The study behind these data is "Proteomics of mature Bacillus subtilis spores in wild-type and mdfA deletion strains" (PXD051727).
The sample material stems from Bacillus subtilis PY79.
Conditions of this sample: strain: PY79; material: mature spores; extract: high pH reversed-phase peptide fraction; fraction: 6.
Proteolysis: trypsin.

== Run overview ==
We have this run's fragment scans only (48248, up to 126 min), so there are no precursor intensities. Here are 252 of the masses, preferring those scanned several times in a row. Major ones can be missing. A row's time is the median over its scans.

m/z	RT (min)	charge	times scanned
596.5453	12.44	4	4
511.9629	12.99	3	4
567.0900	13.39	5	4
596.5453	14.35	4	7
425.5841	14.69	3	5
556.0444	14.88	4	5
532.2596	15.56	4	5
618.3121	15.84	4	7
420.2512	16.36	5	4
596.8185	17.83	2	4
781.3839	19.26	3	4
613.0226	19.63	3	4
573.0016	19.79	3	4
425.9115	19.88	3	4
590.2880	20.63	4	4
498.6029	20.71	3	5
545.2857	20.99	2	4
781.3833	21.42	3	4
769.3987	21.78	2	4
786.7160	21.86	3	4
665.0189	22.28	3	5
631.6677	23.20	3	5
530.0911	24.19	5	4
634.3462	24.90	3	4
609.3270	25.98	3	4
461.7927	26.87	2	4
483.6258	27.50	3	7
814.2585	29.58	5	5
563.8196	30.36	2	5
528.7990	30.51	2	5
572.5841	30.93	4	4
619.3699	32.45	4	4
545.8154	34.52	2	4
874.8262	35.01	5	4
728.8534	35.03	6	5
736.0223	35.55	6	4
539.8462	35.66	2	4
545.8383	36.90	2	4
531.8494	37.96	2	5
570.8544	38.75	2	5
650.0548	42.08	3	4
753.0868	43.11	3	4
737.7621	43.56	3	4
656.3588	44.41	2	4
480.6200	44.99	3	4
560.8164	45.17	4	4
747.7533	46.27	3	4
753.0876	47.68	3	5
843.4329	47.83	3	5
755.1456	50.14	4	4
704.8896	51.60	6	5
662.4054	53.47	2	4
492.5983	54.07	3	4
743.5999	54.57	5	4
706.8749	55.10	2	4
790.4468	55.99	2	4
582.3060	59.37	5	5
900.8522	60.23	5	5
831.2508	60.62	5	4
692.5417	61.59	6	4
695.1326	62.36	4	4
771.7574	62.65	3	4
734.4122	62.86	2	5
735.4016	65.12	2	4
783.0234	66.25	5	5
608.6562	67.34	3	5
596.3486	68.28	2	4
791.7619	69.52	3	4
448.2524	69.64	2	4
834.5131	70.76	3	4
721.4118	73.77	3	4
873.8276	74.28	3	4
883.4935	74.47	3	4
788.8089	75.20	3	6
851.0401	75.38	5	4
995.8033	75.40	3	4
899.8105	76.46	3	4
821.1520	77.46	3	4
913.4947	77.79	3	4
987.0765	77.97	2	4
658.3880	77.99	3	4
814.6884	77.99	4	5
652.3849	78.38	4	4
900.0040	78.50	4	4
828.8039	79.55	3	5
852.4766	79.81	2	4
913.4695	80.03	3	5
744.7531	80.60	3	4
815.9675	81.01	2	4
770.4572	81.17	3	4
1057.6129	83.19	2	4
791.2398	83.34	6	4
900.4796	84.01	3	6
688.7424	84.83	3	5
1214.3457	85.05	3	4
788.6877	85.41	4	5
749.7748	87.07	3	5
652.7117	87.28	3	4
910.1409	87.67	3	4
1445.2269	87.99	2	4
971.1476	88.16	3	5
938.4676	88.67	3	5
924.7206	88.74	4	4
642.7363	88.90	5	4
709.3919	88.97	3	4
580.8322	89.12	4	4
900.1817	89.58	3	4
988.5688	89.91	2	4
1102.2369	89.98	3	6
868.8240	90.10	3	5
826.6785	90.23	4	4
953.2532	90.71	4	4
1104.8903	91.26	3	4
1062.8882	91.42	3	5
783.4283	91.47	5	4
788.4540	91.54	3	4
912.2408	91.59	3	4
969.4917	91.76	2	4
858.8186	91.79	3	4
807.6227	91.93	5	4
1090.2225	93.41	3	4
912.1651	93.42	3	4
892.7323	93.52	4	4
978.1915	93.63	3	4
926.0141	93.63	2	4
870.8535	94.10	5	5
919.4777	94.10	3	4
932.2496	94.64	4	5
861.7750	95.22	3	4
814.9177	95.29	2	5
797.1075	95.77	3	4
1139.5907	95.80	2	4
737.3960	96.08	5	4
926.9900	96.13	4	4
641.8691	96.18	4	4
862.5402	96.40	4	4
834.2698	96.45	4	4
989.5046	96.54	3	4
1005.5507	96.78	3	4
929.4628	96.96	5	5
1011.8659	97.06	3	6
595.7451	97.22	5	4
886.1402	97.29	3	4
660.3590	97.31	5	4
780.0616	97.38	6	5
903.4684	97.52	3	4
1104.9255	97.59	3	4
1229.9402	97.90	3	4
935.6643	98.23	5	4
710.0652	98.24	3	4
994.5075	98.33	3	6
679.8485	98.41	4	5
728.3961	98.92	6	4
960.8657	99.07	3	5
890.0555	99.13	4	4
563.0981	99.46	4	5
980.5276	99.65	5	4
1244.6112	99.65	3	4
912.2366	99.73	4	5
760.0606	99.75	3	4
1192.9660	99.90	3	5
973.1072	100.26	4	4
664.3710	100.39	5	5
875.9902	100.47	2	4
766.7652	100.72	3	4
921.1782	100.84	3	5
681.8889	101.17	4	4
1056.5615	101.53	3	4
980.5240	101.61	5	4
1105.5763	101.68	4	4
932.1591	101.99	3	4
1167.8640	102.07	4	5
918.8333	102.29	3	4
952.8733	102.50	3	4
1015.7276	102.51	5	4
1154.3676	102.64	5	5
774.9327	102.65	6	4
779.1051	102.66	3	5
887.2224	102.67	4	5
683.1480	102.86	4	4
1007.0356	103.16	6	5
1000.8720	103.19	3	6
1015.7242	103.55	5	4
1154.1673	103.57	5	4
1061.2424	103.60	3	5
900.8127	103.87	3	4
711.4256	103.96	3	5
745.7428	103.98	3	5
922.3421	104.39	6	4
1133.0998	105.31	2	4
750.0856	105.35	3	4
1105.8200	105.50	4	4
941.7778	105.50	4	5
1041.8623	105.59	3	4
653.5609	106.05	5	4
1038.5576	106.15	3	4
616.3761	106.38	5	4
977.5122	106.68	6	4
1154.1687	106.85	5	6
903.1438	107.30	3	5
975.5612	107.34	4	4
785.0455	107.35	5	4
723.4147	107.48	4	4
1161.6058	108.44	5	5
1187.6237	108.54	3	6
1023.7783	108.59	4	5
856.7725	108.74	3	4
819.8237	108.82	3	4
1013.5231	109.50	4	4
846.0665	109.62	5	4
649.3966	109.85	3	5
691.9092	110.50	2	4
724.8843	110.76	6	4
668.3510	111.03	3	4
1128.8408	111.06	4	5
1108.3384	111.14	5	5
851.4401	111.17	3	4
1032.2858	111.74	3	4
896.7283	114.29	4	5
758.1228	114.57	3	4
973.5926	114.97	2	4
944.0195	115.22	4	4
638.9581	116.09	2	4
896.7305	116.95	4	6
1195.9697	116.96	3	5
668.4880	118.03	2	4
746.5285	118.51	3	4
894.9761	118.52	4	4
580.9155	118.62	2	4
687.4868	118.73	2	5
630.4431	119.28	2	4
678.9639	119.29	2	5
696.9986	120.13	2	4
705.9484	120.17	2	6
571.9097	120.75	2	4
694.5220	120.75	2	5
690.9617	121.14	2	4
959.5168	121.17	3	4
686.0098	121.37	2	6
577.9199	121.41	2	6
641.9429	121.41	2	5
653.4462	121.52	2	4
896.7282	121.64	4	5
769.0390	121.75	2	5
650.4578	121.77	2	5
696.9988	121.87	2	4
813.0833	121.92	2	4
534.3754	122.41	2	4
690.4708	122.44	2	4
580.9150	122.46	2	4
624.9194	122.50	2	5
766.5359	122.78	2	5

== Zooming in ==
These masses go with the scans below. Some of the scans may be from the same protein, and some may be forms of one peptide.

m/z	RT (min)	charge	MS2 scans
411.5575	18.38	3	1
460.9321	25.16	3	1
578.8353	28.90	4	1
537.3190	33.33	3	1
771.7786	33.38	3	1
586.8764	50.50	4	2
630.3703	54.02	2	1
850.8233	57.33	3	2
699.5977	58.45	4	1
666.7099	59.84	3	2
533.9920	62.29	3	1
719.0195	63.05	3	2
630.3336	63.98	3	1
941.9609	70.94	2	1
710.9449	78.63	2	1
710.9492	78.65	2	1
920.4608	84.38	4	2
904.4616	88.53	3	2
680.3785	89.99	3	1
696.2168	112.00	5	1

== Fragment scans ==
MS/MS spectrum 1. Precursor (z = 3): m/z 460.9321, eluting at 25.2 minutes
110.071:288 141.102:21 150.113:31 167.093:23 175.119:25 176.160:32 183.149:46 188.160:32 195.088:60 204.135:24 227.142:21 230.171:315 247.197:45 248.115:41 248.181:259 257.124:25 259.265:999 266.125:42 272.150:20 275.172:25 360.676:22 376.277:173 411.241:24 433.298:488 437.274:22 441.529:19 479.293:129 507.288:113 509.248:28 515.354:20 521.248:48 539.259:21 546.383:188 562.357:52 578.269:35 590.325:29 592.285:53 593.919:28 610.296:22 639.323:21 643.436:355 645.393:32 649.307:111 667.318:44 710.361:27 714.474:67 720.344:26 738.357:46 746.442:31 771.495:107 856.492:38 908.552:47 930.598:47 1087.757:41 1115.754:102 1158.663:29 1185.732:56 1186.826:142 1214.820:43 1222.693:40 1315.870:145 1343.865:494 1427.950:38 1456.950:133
Proposed peptide: AGTSGVHGAPLGK[+229.1629]
ID confidence: 0.99
Matched peaks: y1 +K[+229.1629] at 376.277; y2 +G at 433.298; y3 +L at 546.383; y4 +P at 643.436; y5 +A at 714.474; y6 +G at 771.495; y7 +H at 908.552; b7 at 610.296; b8 +G at 667.318; b9 +A at 738.357; b7-H2O at 592.285; b8-H2O at 649.307; b9-H2O at 720.344; b9-H2O++ at 360.676; a8 at 639.323; a9 at 710.361; HGA internal at 266.125; H immonium at 110.071; cleaved tag at 230.171

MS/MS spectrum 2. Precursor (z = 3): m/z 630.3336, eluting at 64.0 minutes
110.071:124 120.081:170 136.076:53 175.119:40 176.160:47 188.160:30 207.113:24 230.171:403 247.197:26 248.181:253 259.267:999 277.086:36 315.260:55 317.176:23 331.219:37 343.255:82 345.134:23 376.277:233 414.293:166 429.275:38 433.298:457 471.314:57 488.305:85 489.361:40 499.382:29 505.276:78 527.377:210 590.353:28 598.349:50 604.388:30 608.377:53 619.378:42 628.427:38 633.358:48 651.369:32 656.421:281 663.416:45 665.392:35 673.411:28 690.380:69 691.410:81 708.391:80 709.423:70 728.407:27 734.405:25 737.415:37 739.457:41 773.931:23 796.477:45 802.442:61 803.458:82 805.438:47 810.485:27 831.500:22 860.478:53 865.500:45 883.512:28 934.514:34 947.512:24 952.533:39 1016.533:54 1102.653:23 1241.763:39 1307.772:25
Proposed peptide: [+229.1629]-LAIEM[+15.9949]GSSFGW[+31.9898]GK[+229.1629]
ID confidence: 0.90
Matched peaks: y1 +K[+229.1629] at 376.277; y2 +G at 433.298; y3 +W[+31.9898] at 651.369; y4 +G at 708.391; b1 +[+229.1629]-L at 343.255; b2 +A at 414.293; b3 +I at 527.377; b4 +E at 656.421; b5 +M[+15.9949] at 803.458; b6 +G at 860.478; b7 +S at 947.512; y3-H2O at 633.358; y4-H2O at 690.380; b5-CH4SO at 739.457; b6-CH4SO at 796.477; b7-CH4SO at 883.512; b8-H2O at 1016.533; a1 at 315.260; a3 at 499.382; a4 at 628.427; F immonium at 120.081; cleaved tag at 230.171

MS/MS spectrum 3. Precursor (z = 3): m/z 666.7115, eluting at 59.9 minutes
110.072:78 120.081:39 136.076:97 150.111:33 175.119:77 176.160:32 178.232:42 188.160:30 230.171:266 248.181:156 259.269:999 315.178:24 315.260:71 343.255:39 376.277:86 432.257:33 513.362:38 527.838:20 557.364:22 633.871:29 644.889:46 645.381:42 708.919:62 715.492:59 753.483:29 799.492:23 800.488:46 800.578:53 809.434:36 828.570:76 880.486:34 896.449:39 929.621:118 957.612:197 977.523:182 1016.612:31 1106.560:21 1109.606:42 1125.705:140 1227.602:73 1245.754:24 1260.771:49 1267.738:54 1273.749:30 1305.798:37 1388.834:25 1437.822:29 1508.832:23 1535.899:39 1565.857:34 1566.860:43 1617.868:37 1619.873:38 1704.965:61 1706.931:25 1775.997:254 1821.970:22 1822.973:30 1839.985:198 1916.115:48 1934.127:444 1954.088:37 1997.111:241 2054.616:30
Proposed peptide: [+229.1629]-QK[+229.1629]LEPAYQFM[+15.9949]LR
ID confidence: 0.99
Matched peaks: y1 +R at 175.119; b2 +[+229.1629]-QK[+229.1629] at 715.492; b3 +L at 828.570; b4 +E at 957.612; b5++ +P at 527.838; b6 +A at 1125.705; b7++ +Y at 644.889; b8++ +Q at 708.919; y6-CH4SO at 809.434; y8-CH4SO at 977.523; y9-CH4SO at 1106.560; a3 at 800.578; a4 at 929.621; precursor-CH4SO+++ at 645.381; F immonium at 120.081; Y immonium at 136.076; cleaved tag at 230.171

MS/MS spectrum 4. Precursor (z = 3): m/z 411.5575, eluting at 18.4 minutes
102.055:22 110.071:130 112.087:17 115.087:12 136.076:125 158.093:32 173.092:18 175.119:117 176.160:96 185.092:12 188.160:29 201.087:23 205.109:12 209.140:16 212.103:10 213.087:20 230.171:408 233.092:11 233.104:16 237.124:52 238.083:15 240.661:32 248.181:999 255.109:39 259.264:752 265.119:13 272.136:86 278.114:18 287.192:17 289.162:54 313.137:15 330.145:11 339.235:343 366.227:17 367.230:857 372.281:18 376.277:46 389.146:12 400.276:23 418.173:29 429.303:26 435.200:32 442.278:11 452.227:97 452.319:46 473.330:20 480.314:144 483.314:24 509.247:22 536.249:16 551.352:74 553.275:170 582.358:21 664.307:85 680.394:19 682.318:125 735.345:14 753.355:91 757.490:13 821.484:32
Proposed peptide: [+229.1629]-HLAETYNR
ID confidence: 0.99
Matched peaks: y1 +R at 175.119; y2 +N at 289.162; y3 +Y at 452.227; y4 +T at 553.275; y5 +E at 682.318; y6 +A at 753.355; b1 +[+229.1629]-H at 367.230; b2 +L at 480.314; b2++ at 240.661; b3 +A at 551.352; b4 +E at 680.394; y1-NH3 at 158.093; y2-NH3 at 272.136; y3-NH3 at 435.200; y4-NH3 at 536.249; y5-H2O at 664.307; y6-H2O at 735.345; a1 at 339.235; a2 at 452.319; AE-CO internal at 173.092; AE internal at 201.087; TY-CO internal at 237.124; TY internal at 265.119; YN internal at 278.114; E immonium at 102.055; H immonium at 110.071; R-NH3 immonium at 112.087; Y immonium at 136.076; cleaved tag at 230.171

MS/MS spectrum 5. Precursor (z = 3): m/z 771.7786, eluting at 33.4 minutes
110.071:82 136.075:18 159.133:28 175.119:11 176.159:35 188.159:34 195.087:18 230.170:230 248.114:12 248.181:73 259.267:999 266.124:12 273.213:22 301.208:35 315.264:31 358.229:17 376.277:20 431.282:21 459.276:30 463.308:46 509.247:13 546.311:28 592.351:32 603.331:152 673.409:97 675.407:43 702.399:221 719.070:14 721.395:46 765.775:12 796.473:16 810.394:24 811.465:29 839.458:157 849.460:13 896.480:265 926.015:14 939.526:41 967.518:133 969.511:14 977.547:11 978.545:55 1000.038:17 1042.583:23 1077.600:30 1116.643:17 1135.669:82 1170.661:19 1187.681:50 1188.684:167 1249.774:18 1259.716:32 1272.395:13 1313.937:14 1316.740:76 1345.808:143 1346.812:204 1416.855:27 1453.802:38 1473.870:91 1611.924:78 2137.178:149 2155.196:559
Proposed peptide: [+229.1629]-AGTSGVHGAPLGK[+229.1629]EESK[+229.1629] via the M+1 peak
ID confidence: 0.99
Matched peaks: y1 +K[+229.1629] at 376.277; y2 +S at 463.308; y3 +E at 592.351; y4 +E at 721.395; y6 +GK[+229.1629] at 1135.669; y8 +PL at 1345.808; y8++ at 673.409; y9 +A at 1416.855; y10 +G at 1473.870; b1 +[+229.1629]-A at 301.208; b2 +G at 358.229; b3 +T at 459.276; b4 +S at 546.311; b5 +G at 603.331; b6 +V at 702.399; b7 +H at 839.458; b8 +G at 896.480; b9 +A at 967.518; b13++ at 796.473; a1 at 273.213; a3 at 431.282; a7 at 811.465; a9 at 939.526; precursor-NH3+++ at 765.775; HGA internal at 266.124; H immonium at 110.071; cleaved tag at 230.170; y8 isotope at 1346.812

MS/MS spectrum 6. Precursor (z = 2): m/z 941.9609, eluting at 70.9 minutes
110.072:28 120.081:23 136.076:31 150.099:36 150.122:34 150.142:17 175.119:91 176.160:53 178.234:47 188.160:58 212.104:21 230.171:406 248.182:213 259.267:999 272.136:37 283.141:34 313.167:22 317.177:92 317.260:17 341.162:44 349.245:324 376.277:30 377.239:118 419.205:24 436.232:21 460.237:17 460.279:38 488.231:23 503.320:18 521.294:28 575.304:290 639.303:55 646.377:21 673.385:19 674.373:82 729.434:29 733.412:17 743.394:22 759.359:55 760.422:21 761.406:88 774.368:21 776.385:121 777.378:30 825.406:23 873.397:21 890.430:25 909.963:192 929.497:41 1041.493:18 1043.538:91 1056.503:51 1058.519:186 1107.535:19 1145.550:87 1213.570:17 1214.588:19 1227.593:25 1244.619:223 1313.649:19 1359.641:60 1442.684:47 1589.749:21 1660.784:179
Proposed peptide: [+229.1629]-FM[+15.9949]N[+0.9840]VSPANPGWFNR
ID confidence: 0.99
Matched peaks: y1 +R at 175.119; y3 +FN at 436.232; y6 +PGW at 776.385; y7 +N at 890.430; y9 +PA at 1058.519; y10 +S at 1145.550; y11 +V at 1244.619; y12 +N[+0.9840] at 1359.641; b1 +[+229.1629]-F at 377.239; b3 +M[+15.9949]N[+0.9840] at 639.303; b5 +VS at 825.406; b8 +PAN at 1107.535; y2-NH3 at 272.136; y3-NH3 at 419.205; y6-NH3 at 759.359; y7-NH3 at 873.397; y9-NH3 at 1041.493; y11-NH3 at 1227.593; y13-CH4SO at 1442.684; b2-CH4SO at 460.279; b3-CH4SO at 575.304; b4-CH4SO at 674.373; b5-CH4SO at 761.406; b7-CH4SO at 929.497; b8-CH4SO at 1043.538; a1 at 349.245; precursor-CH4SO++ at 909.963; PAN internal at 283.141; PGW internal at 341.162; PGWF internal at 488.231; F immonium at 120.081; cleaved tag at 230.171

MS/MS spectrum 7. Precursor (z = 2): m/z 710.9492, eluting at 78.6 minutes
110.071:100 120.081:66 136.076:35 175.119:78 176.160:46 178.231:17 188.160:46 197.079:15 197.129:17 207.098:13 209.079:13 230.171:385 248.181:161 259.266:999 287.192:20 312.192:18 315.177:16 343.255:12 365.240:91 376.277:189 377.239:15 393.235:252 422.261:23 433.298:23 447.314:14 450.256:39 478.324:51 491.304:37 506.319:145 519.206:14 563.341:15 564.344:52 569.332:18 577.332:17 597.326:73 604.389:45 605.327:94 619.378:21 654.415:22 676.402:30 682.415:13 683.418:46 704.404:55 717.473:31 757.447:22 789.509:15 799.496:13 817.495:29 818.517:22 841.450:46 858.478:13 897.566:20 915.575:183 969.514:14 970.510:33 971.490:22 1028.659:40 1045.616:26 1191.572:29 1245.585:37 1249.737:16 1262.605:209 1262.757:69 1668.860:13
Proposed peptide: [+229.1629]-YLPTLLDK[+229.1629]
ID confidence: 0.90
Matched peaks: y1 +K[+229.1629] at 376.277; y2 +D at 491.304; y3 +L at 604.389; y4 +L at 717.473; y5 +T at 818.517; y6 +P at 915.575; y7 +L at 1028.659; b1 +[+229.1629]-Y at 393.235; b2 +L at 506.319; b7 at 1045.616; y6-H2O at 897.566; b5-H2O at 799.496; a1 at 365.240; a2 at 478.324; LPT internal at 312.192; Y immonium at 136.076; cleaved tag at 230.171

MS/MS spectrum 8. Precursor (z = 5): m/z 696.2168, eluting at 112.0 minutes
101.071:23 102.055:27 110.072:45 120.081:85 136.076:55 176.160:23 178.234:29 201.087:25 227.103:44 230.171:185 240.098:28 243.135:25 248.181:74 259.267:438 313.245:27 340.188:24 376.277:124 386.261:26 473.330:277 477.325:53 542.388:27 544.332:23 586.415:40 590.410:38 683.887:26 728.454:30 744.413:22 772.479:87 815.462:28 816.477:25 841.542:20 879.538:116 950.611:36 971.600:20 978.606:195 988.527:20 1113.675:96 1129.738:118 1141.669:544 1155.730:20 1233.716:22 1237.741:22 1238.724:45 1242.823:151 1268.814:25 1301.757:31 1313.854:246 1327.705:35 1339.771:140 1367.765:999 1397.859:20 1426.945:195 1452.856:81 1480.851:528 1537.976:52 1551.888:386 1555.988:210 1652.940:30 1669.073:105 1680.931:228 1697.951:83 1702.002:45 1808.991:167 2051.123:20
Proposed peptide: [+229.1629]-YK[+229.1629]EVYPELAEQLELAIK[+229.1629]GELPK[+229.1629]
ID confidence: 0.99
Matched peaks: y1 +K[+229.1629] at 376.277; y2 +P at 473.330; y3 +L at 586.415; y5 +GE at 772.479; y6 +K[+229.1629] at 1129.738; y7 +I at 1242.823; y8 +A at 1313.854; y9 +L at 1426.945; y10 +E at 1555.988; y11 +L at 1669.073; b3 +[+229.1629]-YK[+229.1629]E at 879.538; b4 +V at 978.606; b5 +Y at 1141.669; b6 +P at 1238.724; b7 +E at 1367.765; b8 +L at 1480.851; b9 +A at 1551.888; b10 +E at 1680.931; b11 +Q at 1808.991; b13 +LE at 2051.123; y10-H2O at 1537.976; a4 at 950.611; a5 at 1113.675; a7 at 1339.771; a8 at 1452.856; a10 at 1652.940; AE internal at 201.087; PE internal at 227.103; EL internal at 243.135; PEL internal at 340.188; AIK[+229.1629] internal at 542.388; K[+229.1629]GE internal at 544.332; Q immonium at 101.071; E immonium at 102.055; Y immonium at 136.076; cleaved tag at 230.171

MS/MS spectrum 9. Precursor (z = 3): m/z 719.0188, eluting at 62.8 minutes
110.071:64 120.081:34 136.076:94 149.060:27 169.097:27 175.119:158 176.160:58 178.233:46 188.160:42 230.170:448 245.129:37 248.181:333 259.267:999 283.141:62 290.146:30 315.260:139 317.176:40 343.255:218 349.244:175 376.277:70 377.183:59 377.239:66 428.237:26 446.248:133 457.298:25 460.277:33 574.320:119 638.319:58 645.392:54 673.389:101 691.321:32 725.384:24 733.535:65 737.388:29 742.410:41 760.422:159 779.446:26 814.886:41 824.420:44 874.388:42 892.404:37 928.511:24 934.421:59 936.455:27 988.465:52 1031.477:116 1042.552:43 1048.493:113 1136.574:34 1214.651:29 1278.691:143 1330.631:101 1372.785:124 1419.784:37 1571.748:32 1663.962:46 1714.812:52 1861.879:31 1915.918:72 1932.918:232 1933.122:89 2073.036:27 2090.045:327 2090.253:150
Proposed peptide: [+229.1629]-FM[+15.9949]NVSPANPGWFN[+0.9840]RDR via the M+1 peak
ID confidence: 0.65
Matched peaks: y1 +R at 175.119; y2 +D at 290.146; y3 +R at 446.248; y8 at 1048.493; y11 +PAN at 1330.631; b1 +[+229.1629]-F at 377.239; b3 +M[+15.9949]N at 638.319; b4 +V at 737.388; b5 +S at 824.420; y3-H2O at 428.237; y5-NH3 at 691.321; y7-NH3 at 934.421; y8-NH3 at 1031.477; b2-CH4SO at 460.277; b3-CH4SO at 574.320; b4-CH4SO at 673.389; b5-CH4SO at 760.422; b7-CH4SO at 928.511; b8-CH4SO at 1042.552; a1 at 349.244; F immonium at 120.081; cleaved tag at 230.170

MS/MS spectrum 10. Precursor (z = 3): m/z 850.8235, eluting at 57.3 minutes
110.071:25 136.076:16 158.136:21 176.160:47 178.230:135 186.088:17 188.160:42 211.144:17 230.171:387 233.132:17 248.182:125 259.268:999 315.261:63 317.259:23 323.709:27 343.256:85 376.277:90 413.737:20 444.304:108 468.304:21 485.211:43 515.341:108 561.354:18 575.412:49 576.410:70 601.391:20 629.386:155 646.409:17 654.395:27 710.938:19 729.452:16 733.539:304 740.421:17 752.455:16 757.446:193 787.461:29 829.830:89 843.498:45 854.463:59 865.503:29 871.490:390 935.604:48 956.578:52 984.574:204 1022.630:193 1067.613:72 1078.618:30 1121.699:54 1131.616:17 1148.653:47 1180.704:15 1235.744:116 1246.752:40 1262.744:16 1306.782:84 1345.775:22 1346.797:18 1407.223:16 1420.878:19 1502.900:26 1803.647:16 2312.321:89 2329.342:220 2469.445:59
Proposed peptide: [+229.1629]-LTANQNLM[+15.9949]IANVSSDK[+229.1629]K[+229.1629]
ID confidence: 0.99
Matched peaks: y1 +K[+229.1629] at 376.277; y2 +K[+229.1629] at 733.539; y4 +SD at 935.604; y4++ at 468.304; y5 +S at 1022.630; y6 +V at 1121.699; y6++ at 561.354; y7 +N at 1235.744; y8 +A at 1306.782; b1 +[+229.1629]-L at 343.256; b2 +T at 444.304; b3 +A at 515.341; b4 +N at 629.386; b5 +Q at 757.446; b6 +N at 871.490; b7 +L at 984.574; b8 +M[+15.9949] at 1131.616; y10-CH4SO at 1502.900; b5-NH3 at 740.421; b6-NH3 at 854.463; b8-CH4SO at 1067.613; b9-CH4SO at 1180.704; a1 at 315.261; a4 at 601.391; a5 at 729.452; a6 at 843.498; a7 at 956.578; AN internal at 186.088; cleaved tag at 230.171

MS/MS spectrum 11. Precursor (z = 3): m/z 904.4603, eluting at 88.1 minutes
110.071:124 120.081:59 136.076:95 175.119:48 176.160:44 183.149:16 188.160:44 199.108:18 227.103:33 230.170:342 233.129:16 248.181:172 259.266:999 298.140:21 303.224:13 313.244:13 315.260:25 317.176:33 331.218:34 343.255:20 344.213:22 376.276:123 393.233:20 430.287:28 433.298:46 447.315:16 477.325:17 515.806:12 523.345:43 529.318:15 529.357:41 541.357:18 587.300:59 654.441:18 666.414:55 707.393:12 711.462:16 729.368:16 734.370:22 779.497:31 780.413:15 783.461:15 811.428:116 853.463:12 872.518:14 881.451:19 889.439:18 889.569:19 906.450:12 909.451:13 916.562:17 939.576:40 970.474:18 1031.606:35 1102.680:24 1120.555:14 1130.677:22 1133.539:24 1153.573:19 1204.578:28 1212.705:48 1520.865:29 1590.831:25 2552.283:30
Proposed peptide: [+229.1629]-NAGDFTAVDYSGK[+229.1629]N[+0.9840]FWFGVR via the M+1 peak
ID confidence: 0.80
Matched peaks: y1 +R at 175.119; y6 at 811.428; y11 at 1590.831; b1 +[+229.1629]-N at 344.213; b4 +AGD at 587.300; b5 +F at 734.370; b7 +TA at 906.450; b9 +VD at 1120.555; F immonium at 120.081; Y immonium at 136.076; cleaved tag at 230.170

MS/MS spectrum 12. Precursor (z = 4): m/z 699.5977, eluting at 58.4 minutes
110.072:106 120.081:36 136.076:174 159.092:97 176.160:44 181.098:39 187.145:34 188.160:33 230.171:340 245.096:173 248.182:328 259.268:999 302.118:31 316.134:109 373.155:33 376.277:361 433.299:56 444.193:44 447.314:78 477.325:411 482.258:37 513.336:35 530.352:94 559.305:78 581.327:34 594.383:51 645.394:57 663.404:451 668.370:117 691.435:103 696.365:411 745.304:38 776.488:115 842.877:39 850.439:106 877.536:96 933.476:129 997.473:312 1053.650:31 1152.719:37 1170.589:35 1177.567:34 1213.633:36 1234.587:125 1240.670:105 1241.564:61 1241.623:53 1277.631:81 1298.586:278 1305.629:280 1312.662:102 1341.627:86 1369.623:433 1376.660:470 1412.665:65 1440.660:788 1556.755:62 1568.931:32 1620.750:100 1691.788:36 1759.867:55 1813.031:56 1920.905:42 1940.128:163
Proposed peptide: [+229.1629]-ANSGHPGM[+31.9898]PMGAAPM[+15.9949]AYTLWTK[+229.1629]
ID confidence: 0.75
Competing matches: [+229.1629]-ANSGHPGMPM[+31.9898]GAAPM[+15.9949]AYTLWTK[+229.1629] [0.10]
The site of the modification is ambiguous.
Matched peaks (best match): y1 +K[+229.1629] at 376.277; y2 +T at 477.325; y3 +W at 663.404; y4 +L at 776.488; y5 +T at 877.536; b4 at 559.305; b5 +H at 696.365; b7 +PG at 850.439; b10 +M[+31.9898]PM at 1241.564; b11 +G at 1298.586; b12 +A at 1369.623; b13 +A at 1440.660; b15++ +PM[+15.9949] at 842.877; y3-H2O at 645.394; y8-H2O at 1240.670; b15-CH4SO at 1620.750; b16-CH4SO at 1691.788; a5 at 668.370; a12 at 1341.627; a13 at 1412.665; PM[+15.9949] internal at 245.096; APM[+15.9949] internal at 316.134; H immonium at 110.072; Y immonium at 136.076; W immonium at 159.092; cleaved tag at 230.171

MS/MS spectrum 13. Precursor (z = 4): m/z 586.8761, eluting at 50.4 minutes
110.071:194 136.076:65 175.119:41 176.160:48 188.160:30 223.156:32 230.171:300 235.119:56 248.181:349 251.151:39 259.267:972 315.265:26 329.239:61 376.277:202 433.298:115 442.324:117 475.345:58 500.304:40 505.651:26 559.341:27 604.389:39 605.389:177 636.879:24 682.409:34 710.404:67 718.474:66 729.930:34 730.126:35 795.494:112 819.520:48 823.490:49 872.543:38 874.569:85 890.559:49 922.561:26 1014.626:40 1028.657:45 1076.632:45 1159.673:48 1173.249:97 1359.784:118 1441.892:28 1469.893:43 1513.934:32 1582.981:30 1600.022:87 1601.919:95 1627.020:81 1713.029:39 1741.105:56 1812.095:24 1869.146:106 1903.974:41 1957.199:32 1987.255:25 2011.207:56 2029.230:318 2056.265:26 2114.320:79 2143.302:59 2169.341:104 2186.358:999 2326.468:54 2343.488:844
Proposed peptide: [+229.1629]-QNEK[+229.1629]K[+229.1629]PTLIEVK[+229.1629] via the M+1 peak
ID confidence: 0.90
Matched peaks: y1 +K[+229.1629] at 376.277; y2 +V at 475.345; y3 +E at 604.389; y7 at 1028.657; b7 at 1513.934; b8 +L at 1627.020; b10 +IE at 1869.146; precursor at 2343.488; cleaved tag at 230.171; y3 isotope at 605.389

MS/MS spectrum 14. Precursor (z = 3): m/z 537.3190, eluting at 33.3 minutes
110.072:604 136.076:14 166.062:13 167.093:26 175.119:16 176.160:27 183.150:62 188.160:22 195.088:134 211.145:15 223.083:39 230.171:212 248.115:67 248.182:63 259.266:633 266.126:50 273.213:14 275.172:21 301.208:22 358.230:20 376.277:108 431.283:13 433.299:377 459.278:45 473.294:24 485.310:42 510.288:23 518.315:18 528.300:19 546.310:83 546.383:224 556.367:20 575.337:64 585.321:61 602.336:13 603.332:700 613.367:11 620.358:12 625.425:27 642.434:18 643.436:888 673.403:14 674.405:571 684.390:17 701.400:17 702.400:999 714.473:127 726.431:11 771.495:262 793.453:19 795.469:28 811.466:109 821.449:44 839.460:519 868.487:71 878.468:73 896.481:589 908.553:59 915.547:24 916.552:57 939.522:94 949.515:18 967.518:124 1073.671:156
Relative to scan 1, this peptide measures about 229.16 Da heavier. Shared peaks include that scan's y1, y2, y3, y4, y5, y6 and y7. Moved by the same mass: scan 1's b7 to 839.460, b8 to 896.481, b9 to 967.518.
Proposed peptide: [+229.1629]-AGTSGVHGAPLGK[+229.1629]
ID confidence: 0.99
Matched peaks: y1 +K[+229.1629] at 376.277; y2 +G at 433.299; y3 +L at 546.383; y4 +P at 643.436; y5 +A at 714.473; y6 +G at 771.495; y7 +H at 908.553; b1 +[+229.1629]-A at 301.208; b2 +G at 358.230; b3 +T at 459.278; b4 +S at 546.310; b5 +G at 603.332; b6 +V at 702.400; b7 +H at 839.460; b8 +G at 896.481; b9 +A at 967.518; y4-H2O at 625.425; b4-H2O at 528.300; b5-H2O at 585.321; b6-H2O at 684.390; b7-H2O at 821.449; b8-H2O at 878.468; b9-H2O at 949.515; a1 at 273.213; a3 at 431.283; a4 at 518.315; a5 at 575.337; a6 at 674.405; a7 at 811.466; a8 at 868.487; a9 at 939.522; HG-CO internal at 167.093; PL-CO internal at 183.150; HG internal at 195.088; PL internal at 211.145; HGA internal at 266.126; H immonium at 110.072; cleaved tag at 230.171

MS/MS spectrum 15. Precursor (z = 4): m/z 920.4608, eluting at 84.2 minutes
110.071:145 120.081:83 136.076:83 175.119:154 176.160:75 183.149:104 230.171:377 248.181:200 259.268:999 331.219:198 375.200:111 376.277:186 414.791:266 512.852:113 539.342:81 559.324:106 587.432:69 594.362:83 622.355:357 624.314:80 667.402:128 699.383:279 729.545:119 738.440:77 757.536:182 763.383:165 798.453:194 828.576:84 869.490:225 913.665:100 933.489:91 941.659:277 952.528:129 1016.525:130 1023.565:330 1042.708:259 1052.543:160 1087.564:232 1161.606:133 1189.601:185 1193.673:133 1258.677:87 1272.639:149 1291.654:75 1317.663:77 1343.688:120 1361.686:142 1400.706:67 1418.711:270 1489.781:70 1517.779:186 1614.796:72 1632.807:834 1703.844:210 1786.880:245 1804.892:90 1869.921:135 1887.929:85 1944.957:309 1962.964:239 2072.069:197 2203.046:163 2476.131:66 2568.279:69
Proposed peptide: [+229.1629]-TPGHPEFGHTAGVDATTGPLGQGIAM[+15.9949]AVGM[+15.9949]AIAER
ID confidence: 0.90
Matched peaks: y1 +R at 175.119; y3 +AE at 375.200; y5 +AI at 559.324; y7 +GM[+15.9949] at 763.383; y9 +AV at 933.489; b1 +[+229.1629]-T at 331.219; b4 +PGH at 622.355; b8 at 1052.543; b9 +H at 1189.601; b11 +TA at 1361.686; b12 +G at 1418.711; b13 +V at 1517.779; b14 +D at 1632.807; b15 +A at 1703.844; b16 +T at 1804.892; b18 +TG at 1962.964; y7-CH4SO at 699.383; y8-CH4SO at 798.453; y9-CH4SO at 869.490; y10-CH4SO at 1016.525; y11-CH4SO at 1087.564; y12-NH3++ at 624.314; b10-H2O at 1272.639; b11-H2O at 1343.688; b12-H2O at 1400.706; b14-H2O at 1614.796; b16-H2O at 1786.880; b17-H2O at 1887.929; b18-H2O at 1944.957; b25-NH3++ at 1291.654; a4 at 594.362; a9 at 1161.606; a13 at 1489.781; H immonium at 110.071; F immonium at 120.081; cleaved tag at 230.171

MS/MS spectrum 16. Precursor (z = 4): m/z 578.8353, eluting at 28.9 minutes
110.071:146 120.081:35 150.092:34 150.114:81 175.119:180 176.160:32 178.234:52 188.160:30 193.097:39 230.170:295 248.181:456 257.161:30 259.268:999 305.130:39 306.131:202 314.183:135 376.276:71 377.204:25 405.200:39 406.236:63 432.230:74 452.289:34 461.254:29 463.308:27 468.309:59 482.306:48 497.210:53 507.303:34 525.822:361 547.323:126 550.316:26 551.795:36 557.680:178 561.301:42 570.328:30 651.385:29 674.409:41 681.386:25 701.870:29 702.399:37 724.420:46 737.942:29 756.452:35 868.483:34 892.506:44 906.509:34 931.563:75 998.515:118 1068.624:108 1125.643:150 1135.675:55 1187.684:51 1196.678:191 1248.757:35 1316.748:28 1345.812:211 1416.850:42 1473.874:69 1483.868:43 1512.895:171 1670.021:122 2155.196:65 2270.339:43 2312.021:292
Against scan 14, the neutral mass is about 702.38 Da heavier. The peaks in common include scan 14's b6 and y1. Moved by the same mass: that scan's y2 to 1135.675 (y6 here), y3 to 1248.757 (y7 here), y4 to 1345.812 (y8 here), y5 to 1416.850 (y9 here), y6 to 1473.874 (y10 here).
Proposed peptide: [+229.1629]-AGTSGVHGAPLGK[+229.1629]EESK[+229.1629]
ID confidence: 0.90
Matched peaks: y1 +K[+229.1629] at 376.276; y2 +S at 463.308; y6 at 1135.675; y7 +L at 1248.757; y8 +P at 1345.812; y9 +A at 1416.850; y10 +G at 1473.874; b6 at 702.399; a6 at 674.409; H immonium at 110.071; cleaved tag at 230.170

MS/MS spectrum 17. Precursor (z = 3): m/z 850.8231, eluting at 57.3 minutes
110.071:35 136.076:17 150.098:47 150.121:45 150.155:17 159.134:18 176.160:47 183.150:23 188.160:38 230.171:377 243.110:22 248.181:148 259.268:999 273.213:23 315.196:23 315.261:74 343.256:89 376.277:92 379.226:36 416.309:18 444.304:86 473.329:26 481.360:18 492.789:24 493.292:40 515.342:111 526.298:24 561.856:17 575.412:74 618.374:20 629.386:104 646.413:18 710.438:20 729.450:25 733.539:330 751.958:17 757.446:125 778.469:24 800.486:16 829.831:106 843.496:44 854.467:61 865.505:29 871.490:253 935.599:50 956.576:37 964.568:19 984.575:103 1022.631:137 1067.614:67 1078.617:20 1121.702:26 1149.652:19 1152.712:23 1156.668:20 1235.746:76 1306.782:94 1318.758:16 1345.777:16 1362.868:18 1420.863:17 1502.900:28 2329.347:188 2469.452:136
The same precursor as scan 10 and at about the same time. Recurring here: scan 10's b7, y1, y2, y4, y5, y6, y7 and y8.
Proposed peptide: [+229.1629]-LTANQNLM[+15.9949]IANVSSDK[+229.1629]K[+229.1629]
ID confidence: 0.99
Matched peaks: y1 +K[+229.1629] at 376.277; y2 +K[+229.1629] at 733.539; y4 +SD at 935.599; y5 +S at 1022.631; y6 +V at 1121.702; y7 +N at 1235.746; y7++ at 618.374; y8 +A at 1306.782; y9++ +I at 710.438; b1 +[+229.1629]-L at 343.256; b2 +T at 444.304; b3 +A at 515.342; b4 +N at 629.386; b5 +Q at 757.446; b6 +N at 871.490; b7 +L at 984.575; y10-CH4SO at 1502.900; b6-NH3 at 854.467; b8-CH4SO at 1067.614; a1 at 315.261; a2 at 416.309; a5 at 729.450; a6 at 843.496; a7 at 956.576; cleaved tag at 230.171

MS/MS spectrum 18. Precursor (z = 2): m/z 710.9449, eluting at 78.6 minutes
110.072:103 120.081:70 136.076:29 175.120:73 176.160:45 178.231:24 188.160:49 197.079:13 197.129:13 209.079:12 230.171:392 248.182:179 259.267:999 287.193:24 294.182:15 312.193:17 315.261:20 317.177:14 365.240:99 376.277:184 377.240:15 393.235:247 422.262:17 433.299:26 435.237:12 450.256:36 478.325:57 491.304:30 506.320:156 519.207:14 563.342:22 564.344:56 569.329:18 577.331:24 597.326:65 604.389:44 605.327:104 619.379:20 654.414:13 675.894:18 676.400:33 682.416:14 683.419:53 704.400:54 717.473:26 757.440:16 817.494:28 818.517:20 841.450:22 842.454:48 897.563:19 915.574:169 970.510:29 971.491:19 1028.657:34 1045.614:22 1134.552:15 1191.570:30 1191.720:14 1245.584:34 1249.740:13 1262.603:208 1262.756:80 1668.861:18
The same precursor as scan 7 and at about the same time. Recurring here: scan 7's b7, y1, y2, y3, y4, y5, y6 and y7.
Proposed peptide: [+229.1629]-YLPTLLDK[+229.1629]
ID confidence: 0.99
Matched peaks: y1 +K[+229.1629] at 376.277; y2 +D at 491.304; y3 +L at 604.389; y4 +L at 717.473; y5 +T at 818.517; y6 +P at 915.574; y7 +L at 1028.657; b1 +[+229.1629]-Y at 393.235; b2 +L at 506.320; b7 at 1045.614; y6-H2O at 897.563; a1 at 365.240; a2 at 478.325; LPT-H2O internal at 294.182; LPT internal at 312.193; Y immonium at 136.076; cleaved tag at 230.171

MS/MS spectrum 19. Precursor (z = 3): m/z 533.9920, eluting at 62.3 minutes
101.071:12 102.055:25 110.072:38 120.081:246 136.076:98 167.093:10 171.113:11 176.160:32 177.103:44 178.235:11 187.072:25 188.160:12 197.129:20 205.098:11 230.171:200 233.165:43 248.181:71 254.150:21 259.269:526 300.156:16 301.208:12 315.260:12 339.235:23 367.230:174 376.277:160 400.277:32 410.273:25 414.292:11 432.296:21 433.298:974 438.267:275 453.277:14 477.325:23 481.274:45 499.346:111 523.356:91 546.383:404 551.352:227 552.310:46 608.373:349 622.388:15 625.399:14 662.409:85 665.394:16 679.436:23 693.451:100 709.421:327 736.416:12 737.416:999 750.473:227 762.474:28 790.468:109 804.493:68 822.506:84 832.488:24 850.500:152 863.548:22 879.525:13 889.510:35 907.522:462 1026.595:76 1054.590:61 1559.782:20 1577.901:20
Proposed peptide: [+229.1629]-HALGEIGFIGK[+229.1629]
ID confidence: 0.99
Matched peaks: y1 +K[+229.1629] at 376.277; y2 +G at 433.298; y3 +I at 546.383; y4 +F at 693.451; y5 +G at 750.473; b1 +[+229.1629]-H at 367.230; b2 +A at 438.267; b3 +L at 551.352; b4 +G at 608.373; b5 +E at 737.416; b6 +I at 850.500; b7 +G at 907.522; b8 +F at 1054.590; b6-H2O at 832.488; b7-H2O at 889.510; a1 at 339.235; a2 at 410.273; a3 at 523.356; a5 at 709.421; a6 at 822.506; a7 at 879.525; a8 at 1026.595; LG internal at 171.113; GF-CO internal at 177.103; GE internal at 187.072; GF internal at 205.098; LGE internal at 300.156; E immonium at 102.055; H immonium at 110.072; F immonium at 120.081; cleaved tag at 230.171

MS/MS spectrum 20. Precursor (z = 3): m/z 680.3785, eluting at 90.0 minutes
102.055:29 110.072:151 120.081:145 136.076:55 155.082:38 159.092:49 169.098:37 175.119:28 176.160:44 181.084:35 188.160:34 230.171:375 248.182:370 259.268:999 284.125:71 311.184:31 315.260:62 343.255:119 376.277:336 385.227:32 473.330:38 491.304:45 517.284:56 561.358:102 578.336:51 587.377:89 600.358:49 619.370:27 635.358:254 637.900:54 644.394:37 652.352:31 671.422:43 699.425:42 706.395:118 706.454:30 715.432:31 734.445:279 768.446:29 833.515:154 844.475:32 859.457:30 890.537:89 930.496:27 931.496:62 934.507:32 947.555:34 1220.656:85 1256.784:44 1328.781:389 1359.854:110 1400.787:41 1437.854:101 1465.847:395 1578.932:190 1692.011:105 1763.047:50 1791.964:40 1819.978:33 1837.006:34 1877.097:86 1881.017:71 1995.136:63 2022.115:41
Proposed peptide: [+229.1629]-IPFFVGGSADLAGSN[+0.9840]K[+229.1629]
ID confidence: 0.99
Matched peaks: y1 +K[+229.1629] at 376.277; y2 +N[+0.9840] at 491.304; y3 +S at 578.336; y4 +G at 635.358; y5 +A at 706.395; y7 +DL at 934.507; b1 +[+229.1629]-I at 343.255; b3 +PF at 587.377; b4 +F at 734.445; b5 +V at 833.515; b6 +G at 890.537; b7 +G at 947.555; b10 +SAD at 1220.656; a1 at 315.260; a4 at 706.454; F immonium at 120.081; cleaved tag at 230.171

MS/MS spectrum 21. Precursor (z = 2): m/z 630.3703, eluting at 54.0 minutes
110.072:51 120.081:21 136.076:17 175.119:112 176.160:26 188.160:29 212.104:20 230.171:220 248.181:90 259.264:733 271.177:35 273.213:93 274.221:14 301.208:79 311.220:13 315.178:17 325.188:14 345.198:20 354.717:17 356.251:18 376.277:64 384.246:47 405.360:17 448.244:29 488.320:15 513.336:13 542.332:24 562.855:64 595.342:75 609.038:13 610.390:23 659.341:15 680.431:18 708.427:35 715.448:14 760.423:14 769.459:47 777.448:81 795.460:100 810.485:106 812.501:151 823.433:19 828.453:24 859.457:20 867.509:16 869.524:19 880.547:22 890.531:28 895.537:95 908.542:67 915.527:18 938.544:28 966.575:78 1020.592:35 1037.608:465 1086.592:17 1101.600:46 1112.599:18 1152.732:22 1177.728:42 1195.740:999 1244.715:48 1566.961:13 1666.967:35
Proposed peptide: [+229.1629]-AM[+15.9949]PNLSLIR
ID confidence: 0.90
Matched peaks: y1 +R at 175.119; y4 +SLI at 488.320; y6 +NL at 715.448; y7 +P at 812.501; b1 +[+229.1629]-A at 301.208; b2 +M[+15.9949] at 448.244; b4 +PN at 659.341; b6 +LS at 859.457; y2-NH3 at 271.177; y8-CH4SO at 895.537; b2-CH4SO at 384.246; b4-CH4SO at 595.342; b5-CH4SO at 708.427; b6-CH4SO at 795.460; b7-CH4SO at 908.542; a1 at 273.213; cleaved tag at 230.171

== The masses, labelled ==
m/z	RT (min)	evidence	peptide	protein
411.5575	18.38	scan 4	[+229.1629]-HLAETYNR	tkt
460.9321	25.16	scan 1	AGTSGVHGAPLGK[+229.1629]	tkt
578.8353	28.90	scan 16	[+229.1629]-AGTSGVHGAPLGK[+229.1629]EESK[+229.1629]	tkt
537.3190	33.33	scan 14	[+229.1629]-AGTSGVHGAPLGK[+229.1629]	tkt
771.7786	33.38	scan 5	[+229.1629]-AGTSGVHGAPLGK[+229.1629]EESK[+229.1629] via the M+1 peak	tkt
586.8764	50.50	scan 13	[+229.1629]-QNEK[+229.1629]K[+229.1629]PTLIEVK[+229.1629] via the M+1 peak	tkt
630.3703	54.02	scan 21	[+229.1629]-AM[+15.9949]PNLSLIR	tkt
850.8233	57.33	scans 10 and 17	[+229.1629]-LTANQNLM[+15.9949]IANVSSDK[+229.1629]K[+229.1629]	cysI
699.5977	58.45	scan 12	[+229.1629]-ANSGHPGM[+31.9898]PMGAAPM[+15.9949]AYTLWTK[+229.1629] (site uncertain)	tkt
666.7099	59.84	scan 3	[+229.1629]-QK[+229.1629]LEPAYQFM[+15.9949]LR	cysI
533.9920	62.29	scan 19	[+229.1629]-HALGEIGFIGK[+229.1629]	cysI
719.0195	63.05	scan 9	[+229.1629]-FM[+15.9949]NVSPANPGWFN[+0.9840]RDR via the M+1 peak (uncertain)	tkt, if the peptide is right
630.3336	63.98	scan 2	[+229.1629]-LAIEM[+15.9949]GSSFGW[+31.9898]GK[+229.1629]	tkt
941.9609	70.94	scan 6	[+229.1629]-FM[+15.9949]N[+0.9840]VSPANPGWFNR	tkt
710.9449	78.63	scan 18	[+229.1629]-YLPTLLDK[+229.1629]	cysI
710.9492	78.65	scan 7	[+229.1629]-YLPTLLDK[+229.1629]	cysI
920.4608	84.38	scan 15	[+229.1629]-TPGHPEFGHTAGVDATTGPLGQGIAM[+15.9949]AVGM[+15.9949]AIAER	tkt
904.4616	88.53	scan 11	[+229.1629]-NAGDFTAVDYSGK[+229.1629]N[+0.9840]FWFGVR via the M+1 peak (uncertain)	tkt, if the peptide is right
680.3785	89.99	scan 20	[+229.1629]-IPFFVGGSADLAGSN[+0.9840]K[+229.1629]	tkt
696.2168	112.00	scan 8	[+229.1629]-YK[+229.1629]EVYPELAEQLELAIK[+229.1629]GELPK[+229.1629]	tkt

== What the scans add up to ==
- Scans 1, 2, 4, 5, 6, 8, 12, 13, 14, 15, 16, 20 and 21: 11 peptides of Transketolase (tkt, P45694). These scans cover residues 23-58, 98-140, 234-245, 256-272, 318-339, 371-386, 484-492 and 611-623 of its 667 residues. Scans 9 and 11 may belong here too.
- Scans 3, 7, 10, 17, 18 and 19: 4 peptides of Sulfite reductase [NADPH] hemoprotein beta-component (cysI, O32213). These scans cover residues 70-81, 392-408, 452-459 and 488-498 of its 571 residues.